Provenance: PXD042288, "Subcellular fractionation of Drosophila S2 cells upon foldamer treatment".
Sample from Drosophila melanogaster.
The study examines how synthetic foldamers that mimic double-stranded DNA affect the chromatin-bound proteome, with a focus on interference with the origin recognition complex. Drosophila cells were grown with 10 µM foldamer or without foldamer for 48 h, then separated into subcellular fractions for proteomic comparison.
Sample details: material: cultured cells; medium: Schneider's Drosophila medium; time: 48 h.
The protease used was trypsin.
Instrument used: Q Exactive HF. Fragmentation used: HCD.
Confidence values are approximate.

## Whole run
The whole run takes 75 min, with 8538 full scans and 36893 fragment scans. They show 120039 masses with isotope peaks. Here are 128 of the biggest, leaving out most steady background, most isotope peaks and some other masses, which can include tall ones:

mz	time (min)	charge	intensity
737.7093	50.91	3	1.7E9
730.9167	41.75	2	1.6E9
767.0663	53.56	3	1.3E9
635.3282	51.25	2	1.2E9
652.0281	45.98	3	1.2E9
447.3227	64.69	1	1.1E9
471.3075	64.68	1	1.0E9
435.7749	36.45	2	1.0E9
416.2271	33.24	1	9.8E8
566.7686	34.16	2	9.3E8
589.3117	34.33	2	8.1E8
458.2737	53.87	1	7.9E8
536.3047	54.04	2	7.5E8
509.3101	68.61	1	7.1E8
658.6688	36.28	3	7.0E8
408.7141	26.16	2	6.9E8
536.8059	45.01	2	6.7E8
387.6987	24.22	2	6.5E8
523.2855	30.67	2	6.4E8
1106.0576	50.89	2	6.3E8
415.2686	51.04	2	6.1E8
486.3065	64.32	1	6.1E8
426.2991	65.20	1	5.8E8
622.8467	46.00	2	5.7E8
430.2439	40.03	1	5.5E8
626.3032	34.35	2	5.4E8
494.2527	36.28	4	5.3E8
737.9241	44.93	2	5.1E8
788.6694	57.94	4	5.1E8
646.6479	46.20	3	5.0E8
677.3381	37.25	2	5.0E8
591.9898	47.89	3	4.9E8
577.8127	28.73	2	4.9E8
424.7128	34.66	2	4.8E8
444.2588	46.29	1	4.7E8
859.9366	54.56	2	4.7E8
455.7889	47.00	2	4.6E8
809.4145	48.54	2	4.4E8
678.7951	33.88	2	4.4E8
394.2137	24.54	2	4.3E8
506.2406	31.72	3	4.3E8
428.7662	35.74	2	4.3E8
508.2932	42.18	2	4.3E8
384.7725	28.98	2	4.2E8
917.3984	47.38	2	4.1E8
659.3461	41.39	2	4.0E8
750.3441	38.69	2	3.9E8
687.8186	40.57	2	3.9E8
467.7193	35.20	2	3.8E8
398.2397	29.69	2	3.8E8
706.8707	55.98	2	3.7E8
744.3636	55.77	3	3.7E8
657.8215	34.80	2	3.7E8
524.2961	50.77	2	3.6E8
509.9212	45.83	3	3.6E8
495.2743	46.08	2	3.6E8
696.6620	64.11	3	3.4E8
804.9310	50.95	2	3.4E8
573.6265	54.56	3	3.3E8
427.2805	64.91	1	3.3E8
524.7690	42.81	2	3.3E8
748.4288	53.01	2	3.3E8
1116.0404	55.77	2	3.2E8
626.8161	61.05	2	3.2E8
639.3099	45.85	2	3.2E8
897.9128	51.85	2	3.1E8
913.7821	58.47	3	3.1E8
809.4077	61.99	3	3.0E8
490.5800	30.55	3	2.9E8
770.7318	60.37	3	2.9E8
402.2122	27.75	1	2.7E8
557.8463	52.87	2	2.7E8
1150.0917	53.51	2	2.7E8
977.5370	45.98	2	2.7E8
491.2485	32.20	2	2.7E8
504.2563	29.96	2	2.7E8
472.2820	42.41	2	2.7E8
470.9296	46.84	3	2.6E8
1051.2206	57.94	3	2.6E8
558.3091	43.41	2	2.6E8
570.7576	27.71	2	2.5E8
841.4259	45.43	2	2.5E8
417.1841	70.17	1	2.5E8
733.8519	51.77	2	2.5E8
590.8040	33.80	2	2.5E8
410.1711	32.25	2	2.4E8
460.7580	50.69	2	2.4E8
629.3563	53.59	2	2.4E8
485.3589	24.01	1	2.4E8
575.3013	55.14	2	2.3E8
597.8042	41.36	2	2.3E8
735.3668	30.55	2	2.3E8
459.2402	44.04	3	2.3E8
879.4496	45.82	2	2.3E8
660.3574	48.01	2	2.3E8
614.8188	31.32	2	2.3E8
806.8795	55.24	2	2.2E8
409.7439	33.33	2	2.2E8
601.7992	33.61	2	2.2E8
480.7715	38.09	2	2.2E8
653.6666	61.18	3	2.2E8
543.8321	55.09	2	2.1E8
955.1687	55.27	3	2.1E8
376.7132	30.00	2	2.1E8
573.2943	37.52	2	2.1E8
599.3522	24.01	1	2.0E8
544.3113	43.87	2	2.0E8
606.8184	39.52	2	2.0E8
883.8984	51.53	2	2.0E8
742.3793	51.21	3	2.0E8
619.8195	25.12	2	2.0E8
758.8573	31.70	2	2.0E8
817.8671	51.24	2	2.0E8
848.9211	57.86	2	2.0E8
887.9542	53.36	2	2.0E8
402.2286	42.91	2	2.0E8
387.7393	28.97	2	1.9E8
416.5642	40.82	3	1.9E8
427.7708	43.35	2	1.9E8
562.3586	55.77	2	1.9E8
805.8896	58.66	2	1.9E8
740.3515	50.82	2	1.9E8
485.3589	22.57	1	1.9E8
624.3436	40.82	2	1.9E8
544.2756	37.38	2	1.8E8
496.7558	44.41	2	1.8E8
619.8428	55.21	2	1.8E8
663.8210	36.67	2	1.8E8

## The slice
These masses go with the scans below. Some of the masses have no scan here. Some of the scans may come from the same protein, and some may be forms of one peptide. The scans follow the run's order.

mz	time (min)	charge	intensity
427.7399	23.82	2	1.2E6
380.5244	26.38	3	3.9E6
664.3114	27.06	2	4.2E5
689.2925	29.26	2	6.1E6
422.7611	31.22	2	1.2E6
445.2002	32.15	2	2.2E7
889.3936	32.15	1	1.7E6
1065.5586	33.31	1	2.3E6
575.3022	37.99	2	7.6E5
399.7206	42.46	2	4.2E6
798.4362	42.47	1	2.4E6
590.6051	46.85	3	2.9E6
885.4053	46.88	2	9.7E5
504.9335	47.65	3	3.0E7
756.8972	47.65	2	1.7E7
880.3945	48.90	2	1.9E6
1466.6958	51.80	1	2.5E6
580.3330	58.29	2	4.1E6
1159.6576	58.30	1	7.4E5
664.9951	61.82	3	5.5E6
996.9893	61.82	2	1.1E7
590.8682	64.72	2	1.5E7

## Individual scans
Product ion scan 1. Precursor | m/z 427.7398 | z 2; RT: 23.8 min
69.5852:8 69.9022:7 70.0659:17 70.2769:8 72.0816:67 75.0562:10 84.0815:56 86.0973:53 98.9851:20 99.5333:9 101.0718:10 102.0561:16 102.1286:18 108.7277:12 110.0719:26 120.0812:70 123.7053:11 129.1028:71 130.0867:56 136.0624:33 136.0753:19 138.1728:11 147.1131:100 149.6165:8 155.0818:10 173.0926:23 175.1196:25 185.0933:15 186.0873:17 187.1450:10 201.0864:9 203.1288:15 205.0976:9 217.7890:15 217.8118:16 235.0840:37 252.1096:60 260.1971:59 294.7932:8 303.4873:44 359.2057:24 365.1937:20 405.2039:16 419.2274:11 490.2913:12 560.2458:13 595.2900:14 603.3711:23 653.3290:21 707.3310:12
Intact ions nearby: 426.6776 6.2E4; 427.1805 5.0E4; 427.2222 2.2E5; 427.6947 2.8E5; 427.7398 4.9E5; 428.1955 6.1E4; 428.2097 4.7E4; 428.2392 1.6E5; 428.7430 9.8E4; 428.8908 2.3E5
Putative peptide: NHITEIK
Estimated probability: 95%
Source protein: RE07536p (CG7800, Q5U162)
Interpreted peaks:
mz,ion
147.1131,y1+
260.1971,y2+
490.2913,y4+
603.3711,y5+
252.1096,b2+
365.1937,b3+
595.2900,b5+
129.1028,y1-H2O+
130.0867,y1-NH3+
235.0840,b2-NH3+
419.2274,precursor-NH3++
84.0815,imm K-NH3
86.0973,imm L/I
102.0561,imm E
110.0719,imm H

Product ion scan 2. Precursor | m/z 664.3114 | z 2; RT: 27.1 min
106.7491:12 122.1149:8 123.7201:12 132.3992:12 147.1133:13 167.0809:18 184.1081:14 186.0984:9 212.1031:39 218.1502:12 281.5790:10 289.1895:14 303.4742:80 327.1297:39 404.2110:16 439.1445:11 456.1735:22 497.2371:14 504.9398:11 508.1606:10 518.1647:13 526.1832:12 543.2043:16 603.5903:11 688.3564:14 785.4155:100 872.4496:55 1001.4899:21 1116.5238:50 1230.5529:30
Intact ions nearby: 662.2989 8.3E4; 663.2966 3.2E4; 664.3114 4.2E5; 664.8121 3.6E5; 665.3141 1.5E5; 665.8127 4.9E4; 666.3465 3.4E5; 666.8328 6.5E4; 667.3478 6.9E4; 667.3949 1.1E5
Putative peptide: PNDESPANVDAAK
Estimated probability: 99%
Source protein: E2 ubiquitin-conjugating enzyme (BcDNA:RE63412, Q8SYG3)
Interpreted peaks:
mz,ion
147.1133,y1+
218.1502,y2+
289.1895,y3+
404.2110,y4+
688.3564,y7+
785.4155,y8+
872.4496,y9+
1001.4899,y10+
1116.5238,y11+
1230.5529,y12+
212.1031,b2+
327.1297,b3+
456.1735,b4+
543.2043,b5+
439.1445,b4-NH3+
526.1832,b5-NH3+
184.1081,a2+
497.2371,int PANVD

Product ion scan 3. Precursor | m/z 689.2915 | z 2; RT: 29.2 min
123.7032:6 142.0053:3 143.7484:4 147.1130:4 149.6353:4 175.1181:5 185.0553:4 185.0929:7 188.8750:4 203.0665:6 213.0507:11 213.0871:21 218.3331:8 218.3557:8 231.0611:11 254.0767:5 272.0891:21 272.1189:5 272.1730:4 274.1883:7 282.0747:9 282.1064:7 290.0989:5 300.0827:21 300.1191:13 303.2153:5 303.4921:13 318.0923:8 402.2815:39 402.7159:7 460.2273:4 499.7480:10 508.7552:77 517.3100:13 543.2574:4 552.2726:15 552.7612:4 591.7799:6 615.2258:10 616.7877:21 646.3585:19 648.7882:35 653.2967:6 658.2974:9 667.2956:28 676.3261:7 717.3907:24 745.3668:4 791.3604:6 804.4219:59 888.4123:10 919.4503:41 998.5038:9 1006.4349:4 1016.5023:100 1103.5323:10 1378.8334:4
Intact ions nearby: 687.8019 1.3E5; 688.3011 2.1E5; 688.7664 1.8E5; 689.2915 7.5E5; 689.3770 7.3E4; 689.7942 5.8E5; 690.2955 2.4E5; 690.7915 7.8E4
Putative peptide: none found

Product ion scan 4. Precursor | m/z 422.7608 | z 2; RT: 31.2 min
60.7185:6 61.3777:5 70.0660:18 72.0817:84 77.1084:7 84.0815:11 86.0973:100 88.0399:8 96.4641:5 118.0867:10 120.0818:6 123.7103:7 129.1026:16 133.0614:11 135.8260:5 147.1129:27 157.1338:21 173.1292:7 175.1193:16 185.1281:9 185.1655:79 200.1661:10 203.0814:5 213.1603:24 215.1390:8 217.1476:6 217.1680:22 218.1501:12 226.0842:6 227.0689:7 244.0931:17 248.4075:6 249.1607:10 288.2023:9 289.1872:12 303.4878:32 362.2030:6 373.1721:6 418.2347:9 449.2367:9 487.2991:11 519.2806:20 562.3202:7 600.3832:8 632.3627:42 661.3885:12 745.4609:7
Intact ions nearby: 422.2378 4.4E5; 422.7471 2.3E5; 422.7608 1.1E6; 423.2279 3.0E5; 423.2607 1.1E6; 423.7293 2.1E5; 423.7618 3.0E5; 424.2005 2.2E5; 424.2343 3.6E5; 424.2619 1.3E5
Putative peptide: VLITEAAK
Estimated probability: 99%
Source protein: Phosphopantothenoylcysteine decarboxylase (Ppcdc, Q8MKK3)
Interpreted peaks:
mz,ion
147.1129,y1+
218.1501,y2+
289.1872,y3+
418.2347,y4+
519.2806,y5+
632.3627,y6+
213.1603,b2+
129.1026,y1-H2O+
185.1655,a2+
215.1390,int IT
373.1721,int TEAA
72.0817,imm V
84.0815,imm K-NH3
86.0973,imm L/I

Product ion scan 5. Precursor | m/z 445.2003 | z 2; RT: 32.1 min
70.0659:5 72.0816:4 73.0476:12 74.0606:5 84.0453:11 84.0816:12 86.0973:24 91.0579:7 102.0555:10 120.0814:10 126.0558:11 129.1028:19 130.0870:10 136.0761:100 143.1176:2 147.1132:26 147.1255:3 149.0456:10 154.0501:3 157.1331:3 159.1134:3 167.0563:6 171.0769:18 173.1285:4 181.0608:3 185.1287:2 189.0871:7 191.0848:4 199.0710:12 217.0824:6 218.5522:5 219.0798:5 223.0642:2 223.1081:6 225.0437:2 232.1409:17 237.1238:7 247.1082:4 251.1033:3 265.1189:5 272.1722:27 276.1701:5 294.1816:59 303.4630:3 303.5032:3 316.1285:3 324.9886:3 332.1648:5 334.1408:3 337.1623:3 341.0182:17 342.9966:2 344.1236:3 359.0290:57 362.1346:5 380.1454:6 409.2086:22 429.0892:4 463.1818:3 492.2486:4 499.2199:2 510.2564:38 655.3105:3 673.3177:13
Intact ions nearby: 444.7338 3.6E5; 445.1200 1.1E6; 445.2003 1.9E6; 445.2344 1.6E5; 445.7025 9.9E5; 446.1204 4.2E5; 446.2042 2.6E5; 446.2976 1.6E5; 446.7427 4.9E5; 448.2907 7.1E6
Putative peptide: ESYTDFK
Estimated probability: 99%
Source protein: E2 ubiquitin-conjugating enzyme (BcDNA:RE63412, Q8SYG3)
Interpreted peaks:
mz,ion
147.1132,y1+
294.1816,y2+
409.2086,y3+
510.2564,y4+
673.3177,y5+
337.1623,y5++
217.0824,b2+
380.1454,b3+
129.1028,y1-H2O+
130.0870,y1-NH3+
276.1701,y2-H2O+
492.2486,y4-H2O+
655.3105,y5-H2O+
199.0710,b2-H2O+
362.1346,b3-H2O+
463.1818,b4-H2O+
102.0555,a1+
189.0871,a2+
223.1081,int SY-CO
237.1238,int YT-CO
247.1082,int YT-H2O
251.1033,int SY
265.1189,int YT
74.0606,imm T
84.0453,imm E-H2O
84.0816,imm K-NH3
120.0814,imm F
136.0761,imm Y

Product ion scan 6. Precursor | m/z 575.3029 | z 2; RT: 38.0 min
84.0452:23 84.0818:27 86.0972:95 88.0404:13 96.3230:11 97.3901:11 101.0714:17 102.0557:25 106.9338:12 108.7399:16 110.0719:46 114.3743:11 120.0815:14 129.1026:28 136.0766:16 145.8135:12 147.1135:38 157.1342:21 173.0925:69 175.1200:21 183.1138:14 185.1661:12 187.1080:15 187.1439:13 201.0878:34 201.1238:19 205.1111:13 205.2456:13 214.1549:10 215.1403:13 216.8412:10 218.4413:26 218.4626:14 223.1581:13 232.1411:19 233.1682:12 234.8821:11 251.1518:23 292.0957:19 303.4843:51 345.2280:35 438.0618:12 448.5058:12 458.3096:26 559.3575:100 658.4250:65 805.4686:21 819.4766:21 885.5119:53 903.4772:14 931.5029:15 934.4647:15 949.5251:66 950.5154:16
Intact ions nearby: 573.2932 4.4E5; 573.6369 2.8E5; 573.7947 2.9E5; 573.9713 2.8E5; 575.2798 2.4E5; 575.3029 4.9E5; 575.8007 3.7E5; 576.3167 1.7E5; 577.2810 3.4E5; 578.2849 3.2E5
Putative peptide: AEGSM(ox)VTLLGR
Estimated probability: 99%
Source protein: Sepiapterin reductase (CG12117, B4F5L3)
Interpreted peaks:
mz,ion
175.1200,y1+
232.1411,y2+
345.2280,y3+
458.3096,y4+
559.3575,y5+
658.4250,y6+
805.4686,y7+
949.5251,y9+
201.0878,b2+
931.5029,y9-H2O+
173.0925,a2+
183.1138,int VT-H2O
187.1439,int TL-CO
201.1238,int VT
215.1403,int TL
292.0957,int GSM(ox)
84.0452,imm E-H2O
86.0972,imm L/I
102.0557,imm E

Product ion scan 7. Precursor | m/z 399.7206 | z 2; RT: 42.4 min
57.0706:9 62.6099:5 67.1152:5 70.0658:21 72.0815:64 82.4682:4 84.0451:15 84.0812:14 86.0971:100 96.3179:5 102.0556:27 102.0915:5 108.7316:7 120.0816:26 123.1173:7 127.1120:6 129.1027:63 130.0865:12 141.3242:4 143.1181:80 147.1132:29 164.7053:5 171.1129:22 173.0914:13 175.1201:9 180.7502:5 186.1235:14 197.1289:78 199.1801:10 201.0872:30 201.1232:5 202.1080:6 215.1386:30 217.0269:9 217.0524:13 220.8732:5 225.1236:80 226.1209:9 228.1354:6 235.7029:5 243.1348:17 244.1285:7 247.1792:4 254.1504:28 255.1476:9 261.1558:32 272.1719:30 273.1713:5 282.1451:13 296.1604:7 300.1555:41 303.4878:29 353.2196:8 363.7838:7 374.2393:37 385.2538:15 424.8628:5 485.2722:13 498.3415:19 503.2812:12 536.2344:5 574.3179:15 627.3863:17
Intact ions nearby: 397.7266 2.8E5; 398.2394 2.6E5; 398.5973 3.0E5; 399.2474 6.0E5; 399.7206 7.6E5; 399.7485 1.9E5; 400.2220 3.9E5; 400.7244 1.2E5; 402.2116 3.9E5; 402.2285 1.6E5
Putative peptide: (pyro)-QLAELNK
Estimated probability: 99%
Source protein: E2 ubiquitin-conjugating enzyme (BcDNA:RE63412, Q8SYG3)
Interpreted peaks:
mz,ion
147.1132,y1+
261.1558,y2+
374.2393,y3+
503.2812,y4+
574.3179,y5+
225.1236,b2+
296.1604,b3+
129.1027,y1-H2O+
130.0865,y1-NH3+
244.1285,y2-NH3+
485.2722,y4-H2O+
84.0451,a1+
197.1289,a2+
84.0812,imm K-NH3
86.0971,imm L/I
102.0556,imm E
Probable second peptide in the scan: GLEIIPR [z=2] - b2+ 171.1129, y1+ 175.1201, y2+ 272.1719, b3+ 300.1555, y3+ 385.2538, y4+ 498.3415, y5+ 627.3863

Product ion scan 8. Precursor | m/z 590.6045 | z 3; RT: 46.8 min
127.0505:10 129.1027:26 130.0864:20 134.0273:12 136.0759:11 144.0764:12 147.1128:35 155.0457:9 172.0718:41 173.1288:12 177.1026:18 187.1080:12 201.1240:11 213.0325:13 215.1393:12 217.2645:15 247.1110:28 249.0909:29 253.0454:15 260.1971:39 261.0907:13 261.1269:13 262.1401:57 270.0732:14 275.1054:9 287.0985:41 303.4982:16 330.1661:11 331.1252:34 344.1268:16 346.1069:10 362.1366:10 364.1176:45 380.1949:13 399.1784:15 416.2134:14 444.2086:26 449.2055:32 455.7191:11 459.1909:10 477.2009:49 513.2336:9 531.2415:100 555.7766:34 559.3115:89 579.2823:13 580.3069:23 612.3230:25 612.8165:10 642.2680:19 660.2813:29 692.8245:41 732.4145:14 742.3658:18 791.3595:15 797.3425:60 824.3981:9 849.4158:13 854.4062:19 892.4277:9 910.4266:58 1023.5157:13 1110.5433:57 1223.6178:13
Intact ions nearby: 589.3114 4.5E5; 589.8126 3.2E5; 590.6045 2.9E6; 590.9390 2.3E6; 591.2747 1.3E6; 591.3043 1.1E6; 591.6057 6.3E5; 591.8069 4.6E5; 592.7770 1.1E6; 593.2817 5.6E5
Putative peptide: NGDVC[+58.0055]ISILHEPGDDK
Estimated probability: 90%
Source protein: E2 ubiquitin-conjugating enzyme (BcDNA:RE63412, Q8SYG3)
Interpreted peaks:
mz,ion
147.1128,y1+
262.1401,y2+
531.2415,y5+
660.2813,y6+
797.3425,y7+
399.1784,y7++
910.4266,y8+
455.7191,y8++
1023.5157,y9+
1223.6178,y11+
612.3230,y11++
692.8245,y12++
742.3658,y13++
172.0718,b2+
287.0985,b3+
1110.5433,b10+
555.7766,b10++
129.1027,y1-H2O+
130.0864,y1-NH3+
513.2336,y5-H2O+
892.4277,y8-H2O+
791.3595,y14-NH3++
155.0457,b2-NH3+
270.0732,b3-NH3+
642.2680,b6-H2O+
144.0764,a2+
173.1288,int IS-CO
201.1240,int IS
247.1110,int C[+58.0055]I-CO
261.0907,int VC[+58.0055]
275.1054,int C[+58.0055]I
344.1268,int C[+58.0055]IS-H2O
362.1366,int C[+58.0055]IS
380.1949,int LHE

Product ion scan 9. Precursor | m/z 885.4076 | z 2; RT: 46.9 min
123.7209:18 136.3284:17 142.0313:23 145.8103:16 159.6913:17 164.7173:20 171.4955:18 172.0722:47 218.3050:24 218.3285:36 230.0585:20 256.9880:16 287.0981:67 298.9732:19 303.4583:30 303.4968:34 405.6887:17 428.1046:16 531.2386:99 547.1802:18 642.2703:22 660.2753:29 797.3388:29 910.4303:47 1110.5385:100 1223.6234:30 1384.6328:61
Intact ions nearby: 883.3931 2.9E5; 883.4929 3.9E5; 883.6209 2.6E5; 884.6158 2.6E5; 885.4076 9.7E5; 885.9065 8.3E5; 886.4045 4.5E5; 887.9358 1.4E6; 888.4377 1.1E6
The same neutral mass as scan 8, in a different charge state and at about the same time. Recurring here: scan 8's b2+, b3+, b10+, y5+, y7+, y8+ and y11+.
Putative peptide: NGDVC[+58.0055]ISILHEPGDDK
Estimated probability: 90%
Source protein: E2 ubiquitin-conjugating enzyme (BcDNA:RE63412, Q8SYG3)
Interpreted peaks:
mz,ion
531.2386,y5+
797.3388,y7+
910.4303,y8+
1223.6234,y11+
1384.6328,y12+
172.0722,b2+
287.0981,b3+
547.1802,b5+
660.2753,b6+
1110.5385,b10+
642.2703,y6-H2O+

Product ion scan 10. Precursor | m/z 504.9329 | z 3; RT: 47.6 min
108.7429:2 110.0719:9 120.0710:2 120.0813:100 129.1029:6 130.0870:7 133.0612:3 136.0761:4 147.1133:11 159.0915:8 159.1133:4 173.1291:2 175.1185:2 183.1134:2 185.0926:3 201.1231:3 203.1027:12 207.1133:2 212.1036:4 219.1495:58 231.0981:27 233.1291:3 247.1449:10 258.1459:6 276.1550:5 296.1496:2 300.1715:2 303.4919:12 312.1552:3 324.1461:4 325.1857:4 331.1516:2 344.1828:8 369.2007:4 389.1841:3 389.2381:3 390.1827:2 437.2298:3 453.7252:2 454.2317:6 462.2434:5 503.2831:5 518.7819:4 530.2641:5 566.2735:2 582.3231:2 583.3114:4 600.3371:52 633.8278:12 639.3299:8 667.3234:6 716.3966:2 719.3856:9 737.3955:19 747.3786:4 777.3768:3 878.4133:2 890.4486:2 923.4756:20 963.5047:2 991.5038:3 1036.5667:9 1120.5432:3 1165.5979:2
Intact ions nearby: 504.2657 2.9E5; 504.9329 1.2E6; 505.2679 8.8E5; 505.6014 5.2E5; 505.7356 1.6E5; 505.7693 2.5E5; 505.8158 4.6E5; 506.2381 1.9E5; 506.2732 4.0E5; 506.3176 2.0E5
Putative peptide: FVTEIWHPNIEK
Estimated probability: 99%
Source protein: E2 ubiquitin-conjugating enzyme (BcDNA:RE63412, Q8SYG3)
Interpreted peaks:
mz,ion
147.1133,y1+
276.1550,y2+
389.2381,y3+
503.2831,y4+
600.3371,y5+
737.3955,y6+
369.2007,y6++
923.4756,y7+
462.2434,y7++
1036.5667,y8+
518.7819,y8++
1165.5979,y9+
583.3114,y9++
633.8278,y10++
247.1449,b2+
129.1029,y1-H2O+
130.0870,y1-NH3+
258.1459,y2-H2O+
582.3231,y5-H2O+
719.3856,y6-H2O+
453.7252,y7-NH3++
219.1495,a2+
173.1291,int VT-CO
183.1134,int VT-H2O
201.1231,int VT
203.1027,int TE-CO
212.1036,int PN
231.0981,int TE
296.1496,int WH-CO
300.1715,int IW
324.1461,int WH
325.1857,int PNI
344.1828,int TEI
437.2298,int IWH
454.2317,int PNIE
530.2641,int TEIW
566.2735,int EIWH
110.0719,imm H
120.0813,imm F
159.0915,imm W

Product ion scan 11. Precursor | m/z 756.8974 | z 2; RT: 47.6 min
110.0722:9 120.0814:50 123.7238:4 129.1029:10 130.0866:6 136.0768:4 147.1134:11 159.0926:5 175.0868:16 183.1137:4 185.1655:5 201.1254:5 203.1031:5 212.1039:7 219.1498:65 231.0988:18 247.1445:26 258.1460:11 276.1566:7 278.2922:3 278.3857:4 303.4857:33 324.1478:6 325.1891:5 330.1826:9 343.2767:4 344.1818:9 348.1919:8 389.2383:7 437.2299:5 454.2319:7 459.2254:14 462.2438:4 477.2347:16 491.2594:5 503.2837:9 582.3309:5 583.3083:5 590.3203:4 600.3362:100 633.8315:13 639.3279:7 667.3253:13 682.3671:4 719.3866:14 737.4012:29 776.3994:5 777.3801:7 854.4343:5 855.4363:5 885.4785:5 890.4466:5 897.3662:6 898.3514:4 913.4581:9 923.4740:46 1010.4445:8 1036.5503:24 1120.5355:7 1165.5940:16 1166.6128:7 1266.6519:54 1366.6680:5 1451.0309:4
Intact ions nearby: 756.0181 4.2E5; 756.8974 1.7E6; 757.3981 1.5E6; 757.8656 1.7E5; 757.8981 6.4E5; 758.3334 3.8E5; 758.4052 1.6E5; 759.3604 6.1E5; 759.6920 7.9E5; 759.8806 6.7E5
The same neutral mass as scan 10, at another charge and at about the same time. Shared peaks include scan 10's y5+, y6+, y7+, y7++, y8+, y9+, y9++ and y10++.
Putative peptide: FVTEIWHPNIEK
Estimated probability: 99%
Source protein: E2 ubiquitin-conjugating enzyme (BcDNA:RE63412, Q8SYG3)
Interpreted peaks:
mz,ion
147.1134,y1+
276.1566,y2+
389.2383,y3+
503.2837,y4+
600.3362,y5+
737.4012,y6+
923.4740,y7+
462.2438,y7++
1036.5503,y8+
1165.5940,y9+
583.3083,y9++
1266.6519,y10+
633.8315,y10++
247.1445,b2+
348.1919,b3+
477.2347,b4+
590.3203,b5+
776.3994,b6+
913.4581,b7+
1366.6680,b11+
129.1029,y1-H2O+
130.0866,y1-NH3+
258.1460,y2-H2O+
582.3309,y5-H2O+
719.3866,y6-H2O+
330.1826,b3-H2O+
459.2254,b4-H2O+
219.1498,a2+
183.1137,int VT-H2O
201.1254,int VT
203.1031,int TE-CO
212.1039,int PN
231.0988,int TE
324.1478,int WH
325.1891,int PNI
344.1818,int TEI
437.2299,int IWH
454.2319,int PNIE
110.0722,imm H
120.0814,imm F
159.0926,imm W

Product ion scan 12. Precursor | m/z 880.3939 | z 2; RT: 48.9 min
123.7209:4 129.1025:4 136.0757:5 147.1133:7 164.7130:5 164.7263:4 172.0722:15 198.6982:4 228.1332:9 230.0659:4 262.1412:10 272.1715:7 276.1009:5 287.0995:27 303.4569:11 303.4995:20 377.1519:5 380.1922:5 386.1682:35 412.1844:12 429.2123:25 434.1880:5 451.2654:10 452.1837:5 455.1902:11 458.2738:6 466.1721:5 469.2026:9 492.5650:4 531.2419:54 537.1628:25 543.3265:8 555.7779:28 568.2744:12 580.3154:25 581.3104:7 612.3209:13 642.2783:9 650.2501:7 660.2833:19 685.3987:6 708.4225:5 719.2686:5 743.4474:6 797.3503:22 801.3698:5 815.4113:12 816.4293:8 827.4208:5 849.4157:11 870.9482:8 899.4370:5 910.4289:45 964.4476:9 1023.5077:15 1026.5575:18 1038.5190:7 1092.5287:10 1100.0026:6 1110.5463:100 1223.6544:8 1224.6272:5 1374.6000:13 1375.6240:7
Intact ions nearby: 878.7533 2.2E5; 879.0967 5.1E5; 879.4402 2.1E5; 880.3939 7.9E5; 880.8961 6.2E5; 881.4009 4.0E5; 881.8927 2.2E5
Putative peptide: NGDVC[+47.9847]ISILHEPGDDK
Estimated probability: 40%
Source protein: E2 ubiquitin-conjugating enzyme (BcDNA:RE63412, Q8SYG3), if the peptide is right
Interpreted peaks:
mz,ion
147.1133,y1+
262.1412,y2+
434.1880,y4+
531.2419,y5+
660.2833,y6+
797.3503,y7+
910.4289,y8+
1023.5077,y9+
1110.5463,y10+
555.7779,y10++
612.3209,y11++
172.0722,b2+
287.0995,b3+
386.1682,b4+
537.1628,b5+
650.2501,b6+
129.1025,y1-H2O+
642.2783,y6-H2O+
1092.5287,y10-H2O+
719.2686,b7-H2O+
380.1922,int LHE
451.2654,int SILH

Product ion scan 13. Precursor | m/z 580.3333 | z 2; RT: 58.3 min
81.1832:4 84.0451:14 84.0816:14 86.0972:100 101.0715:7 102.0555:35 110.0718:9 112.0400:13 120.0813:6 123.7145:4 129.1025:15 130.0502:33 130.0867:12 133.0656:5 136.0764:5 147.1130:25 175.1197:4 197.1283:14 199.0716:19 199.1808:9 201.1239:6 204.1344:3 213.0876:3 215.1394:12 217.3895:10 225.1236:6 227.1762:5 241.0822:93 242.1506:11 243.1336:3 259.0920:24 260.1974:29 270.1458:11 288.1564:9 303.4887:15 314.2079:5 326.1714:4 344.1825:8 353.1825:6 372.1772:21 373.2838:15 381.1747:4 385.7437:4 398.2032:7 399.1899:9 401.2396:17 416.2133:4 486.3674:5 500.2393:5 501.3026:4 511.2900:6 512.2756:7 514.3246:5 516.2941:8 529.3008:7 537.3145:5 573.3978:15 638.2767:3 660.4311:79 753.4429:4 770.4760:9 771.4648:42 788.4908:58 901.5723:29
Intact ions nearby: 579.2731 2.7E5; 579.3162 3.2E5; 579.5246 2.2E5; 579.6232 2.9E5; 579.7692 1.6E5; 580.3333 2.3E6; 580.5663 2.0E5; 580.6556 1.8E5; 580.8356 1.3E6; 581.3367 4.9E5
Putative peptide: (ac)-SELQSSLLLK
Estimated probability: 99%
Source protein: E2 ubiquitin-conjugating enzyme (BcDNA:RE63412, Q8SYG3)
Interpreted peaks:
mz,ion
147.1130,y1+
260.1974,y2+
373.2838,y3+
486.3674,y4+
573.3978,y5+
660.4311,y6+
788.4908,y7+
901.5723,y8+
130.0502,b1+
259.0920,b2+
372.1772,b3+
500.2393,b4+
129.1025,y1-H2O+
130.0867,y1-NH3+
770.4760,y7-H2O+
771.4648,y7-NH3+
385.7437,y7-H2O++
241.0822,b2-H2O+
102.0555,a1+
344.1825,a3+
199.1808,int LL-CO
201.1239,int SL
215.1394,int EL-CO
225.1236,int EL-H2O
227.1762,int LL
242.1506,int LQ
243.1336,int EL
270.1458,int SSL-H2O
288.1564,int SSL
314.2079,int SLL
401.2396,int SSLL
416.2133,int LQSS
84.0451,imm E-H2O
84.0816,imm K-NH3
86.0972,imm L/I
101.0715,imm Q

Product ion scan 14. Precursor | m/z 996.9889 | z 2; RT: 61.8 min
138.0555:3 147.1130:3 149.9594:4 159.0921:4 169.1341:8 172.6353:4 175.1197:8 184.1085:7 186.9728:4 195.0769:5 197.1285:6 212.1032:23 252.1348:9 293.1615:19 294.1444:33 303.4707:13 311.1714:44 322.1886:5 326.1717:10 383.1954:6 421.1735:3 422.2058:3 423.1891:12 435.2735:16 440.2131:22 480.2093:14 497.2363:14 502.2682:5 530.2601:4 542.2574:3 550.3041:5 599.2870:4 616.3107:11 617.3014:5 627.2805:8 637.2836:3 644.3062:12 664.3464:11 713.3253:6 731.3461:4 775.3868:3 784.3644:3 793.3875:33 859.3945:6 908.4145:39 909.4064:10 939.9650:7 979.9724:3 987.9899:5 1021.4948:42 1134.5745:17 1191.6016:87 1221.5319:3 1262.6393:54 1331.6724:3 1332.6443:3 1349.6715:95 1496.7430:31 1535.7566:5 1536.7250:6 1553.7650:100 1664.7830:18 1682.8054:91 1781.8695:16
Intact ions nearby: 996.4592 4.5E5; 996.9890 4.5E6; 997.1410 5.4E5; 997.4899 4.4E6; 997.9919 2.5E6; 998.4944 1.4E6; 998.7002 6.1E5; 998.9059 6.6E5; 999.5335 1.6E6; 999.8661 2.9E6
Putative peptide: NPVEGFSAGLIDENDIFR
Estimated probability: 99%
Source protein: E2 ubiquitin-conjugating enzyme (BcDNA:RE63412, Q8SYG3)
Interpreted peaks:
mz,ion
175.1197,y1+
322.1886,y2+
435.2735,y3+
550.3041,y4+
664.3464,y5+
793.3875,y6+
908.4145,y7+
1021.4948,y8+
1134.5745,y9+
1191.6016,y10+
1262.6393,y11+
1349.6715,y12+
1496.7430,y13+
1553.7650,y14+
1682.8054,y15+
1781.8695,y16+
939.9650,y17++
212.1032,b2+
311.1714,b3+
440.2131,b4+
497.2363,b5+
644.3062,b6+
731.3461,b7+
859.3945,b9+
1331.6724,y12-H2O+
1332.6443,y12-NH3+
1535.7566,y14-H2O+
1536.7250,y14-NH3+
1664.7830,y15-H2O+
195.0769,b2-NH3+
293.1615,b3-H2O+
294.1444,b3-NH3+
422.2058,b4-H2O+
423.1891,b4-NH3+
480.2093,b5-NH3+
627.2805,b6-NH3+
713.3253,b7-H2O+
784.3644,b8-H2O+
184.1085,a2+
616.3107,a6+
987.9899,precursor-H2O++
169.1341,int PV-CO
197.1285,int PV
326.1717,int PVE
383.1954,int PVEG
421.1735,int EGFS
530.2601,int PVEGF

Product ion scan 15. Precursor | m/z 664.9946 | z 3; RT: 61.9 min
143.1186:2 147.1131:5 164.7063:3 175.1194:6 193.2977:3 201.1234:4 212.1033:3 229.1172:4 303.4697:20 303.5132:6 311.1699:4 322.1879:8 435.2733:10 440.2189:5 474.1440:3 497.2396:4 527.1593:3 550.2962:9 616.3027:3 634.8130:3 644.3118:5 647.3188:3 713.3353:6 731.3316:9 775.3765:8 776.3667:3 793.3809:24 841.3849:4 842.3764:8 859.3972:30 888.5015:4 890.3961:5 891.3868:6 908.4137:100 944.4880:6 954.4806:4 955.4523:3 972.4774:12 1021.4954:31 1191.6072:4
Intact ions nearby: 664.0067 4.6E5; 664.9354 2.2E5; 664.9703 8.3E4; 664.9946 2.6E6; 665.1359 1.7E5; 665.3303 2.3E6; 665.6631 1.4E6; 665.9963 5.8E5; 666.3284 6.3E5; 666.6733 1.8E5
Same neutral mass as scan 14, in a different charge state and at about the same time. Recurring here: that scan's y1+, y2+, y3+, y4+, y6+, y7+, y8+ and y10+.
Putative peptide: NPVEGFSAGLIDENDIFR
Estimated probability: 99%
Source protein: E2 ubiquitin-conjugating enzyme (BcDNA:RE63412, Q8SYG3)
Interpreted peaks:
mz,ion
175.1194,y1+
322.1879,y2+
435.2733,y3+
550.2962,y4+
793.3809,y6+
908.4137,y7+
1021.4954,y8+
1191.6072,y10+
212.1033,b2+
311.1699,b3+
440.2189,b4+
497.2396,b5+
644.3118,b6+
731.3316,b7+
859.3972,b9+
972.4774,b10+
647.3188,y5-NH3+
775.3765,y6-H2O+
776.3667,y6-NH3+
890.3961,y7-H2O+
891.3868,y7-NH3+
713.3353,b7-H2O+
841.3849,b9-H2O+
842.3764,b9-NH3+
954.4806,b10-H2O+
955.4523,b10-NH3+
944.4880,a10+
201.1234,int VE-CO
229.1172,int VE
474.1440,int DEND

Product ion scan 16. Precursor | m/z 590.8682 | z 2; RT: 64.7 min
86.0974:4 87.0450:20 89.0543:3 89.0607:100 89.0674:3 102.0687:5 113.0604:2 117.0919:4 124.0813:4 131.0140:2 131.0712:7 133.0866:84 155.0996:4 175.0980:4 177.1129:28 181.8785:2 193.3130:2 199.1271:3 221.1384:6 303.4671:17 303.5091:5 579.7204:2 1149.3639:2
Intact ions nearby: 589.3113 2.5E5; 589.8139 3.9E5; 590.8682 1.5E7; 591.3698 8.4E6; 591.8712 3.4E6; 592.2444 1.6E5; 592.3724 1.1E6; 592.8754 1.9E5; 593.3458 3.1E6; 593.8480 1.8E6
Putative peptide: unidentified

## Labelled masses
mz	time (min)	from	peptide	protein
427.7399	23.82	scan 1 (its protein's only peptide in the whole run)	NHITEIK	RE07536p (Q5U162) (rests on one peptide)
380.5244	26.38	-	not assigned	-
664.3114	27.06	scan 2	PNDESPANVDAAK	E2 ubiquitin-conjugating enzyme (Q8SYG3)
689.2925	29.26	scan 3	not assigned	-
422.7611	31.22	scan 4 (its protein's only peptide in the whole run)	VLITEAAK	Ppcdc (rests on one peptide)
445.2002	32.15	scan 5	ESYTDFK	E2 ubiquitin-conjugating enzyme (Q8SYG3)
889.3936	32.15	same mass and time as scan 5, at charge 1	ESYTDFK	E2 ubiquitin-conjugating enzyme (Q8SYG3)
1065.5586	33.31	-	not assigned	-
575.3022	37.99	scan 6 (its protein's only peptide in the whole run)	AEGSM(ox)VTLLGR	Sepiapterin reductase (B4F5L3) (rests on one peptide)
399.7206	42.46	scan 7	(pyro)-QLAELNK	E2 ubiquitin-conjugating enzyme (Q8SYG3)
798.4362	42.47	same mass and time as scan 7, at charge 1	(pyro)-QLAELNK	E2 ubiquitin-conjugating enzyme (Q8SYG3)
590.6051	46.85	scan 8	NGDVC[+58.0055]ISILHEPGDDK	E2 ubiquitin-conjugating enzyme (Q8SYG3)
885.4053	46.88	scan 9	NGDVC[+58.0055]ISILHEPGDDK	E2 ubiquitin-conjugating enzyme (Q8SYG3)
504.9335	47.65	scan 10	FVTEIWHPNIEK	E2 ubiquitin-conjugating enzyme (Q8SYG3)
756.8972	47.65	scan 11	FVTEIWHPNIEK	E2 ubiquitin-conjugating enzyme (Q8SYG3)
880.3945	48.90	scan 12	NGDVC[+47.9847]ISILHEPGDDK (only a guess)	E2 ubiquitin-conjugating enzyme (Q8SYG3), if the peptide is right
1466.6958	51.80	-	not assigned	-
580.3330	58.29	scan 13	(ac)-SELQSSLLLK	E2 ubiquitin-conjugating enzyme (Q8SYG3)
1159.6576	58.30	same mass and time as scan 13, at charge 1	(ac)-SELQSSLLLK	E2 ubiquitin-conjugating enzyme (Q8SYG3)
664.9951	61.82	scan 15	NPVEGFSAGLIDENDIFR	E2 ubiquitin-conjugating enzyme (Q8SYG3)
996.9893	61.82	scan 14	NPVEGFSAGLIDENDIFR	E2 ubiquitin-conjugating enzyme (Q8SYG3)
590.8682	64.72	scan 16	not assigned	-

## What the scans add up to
- Scans 2, 5, 7, 8, 9, 10, 11, 13, 14 and 15: 7 peptides of E2 ubiquitin-conjugating enzyme (BcDNA:RE63412, Q8SYG3). These scans cover residues 2-11, 13-37, 74-101, 131-143 and 147-153 of its 168 residues. Scan 12 may belong here too.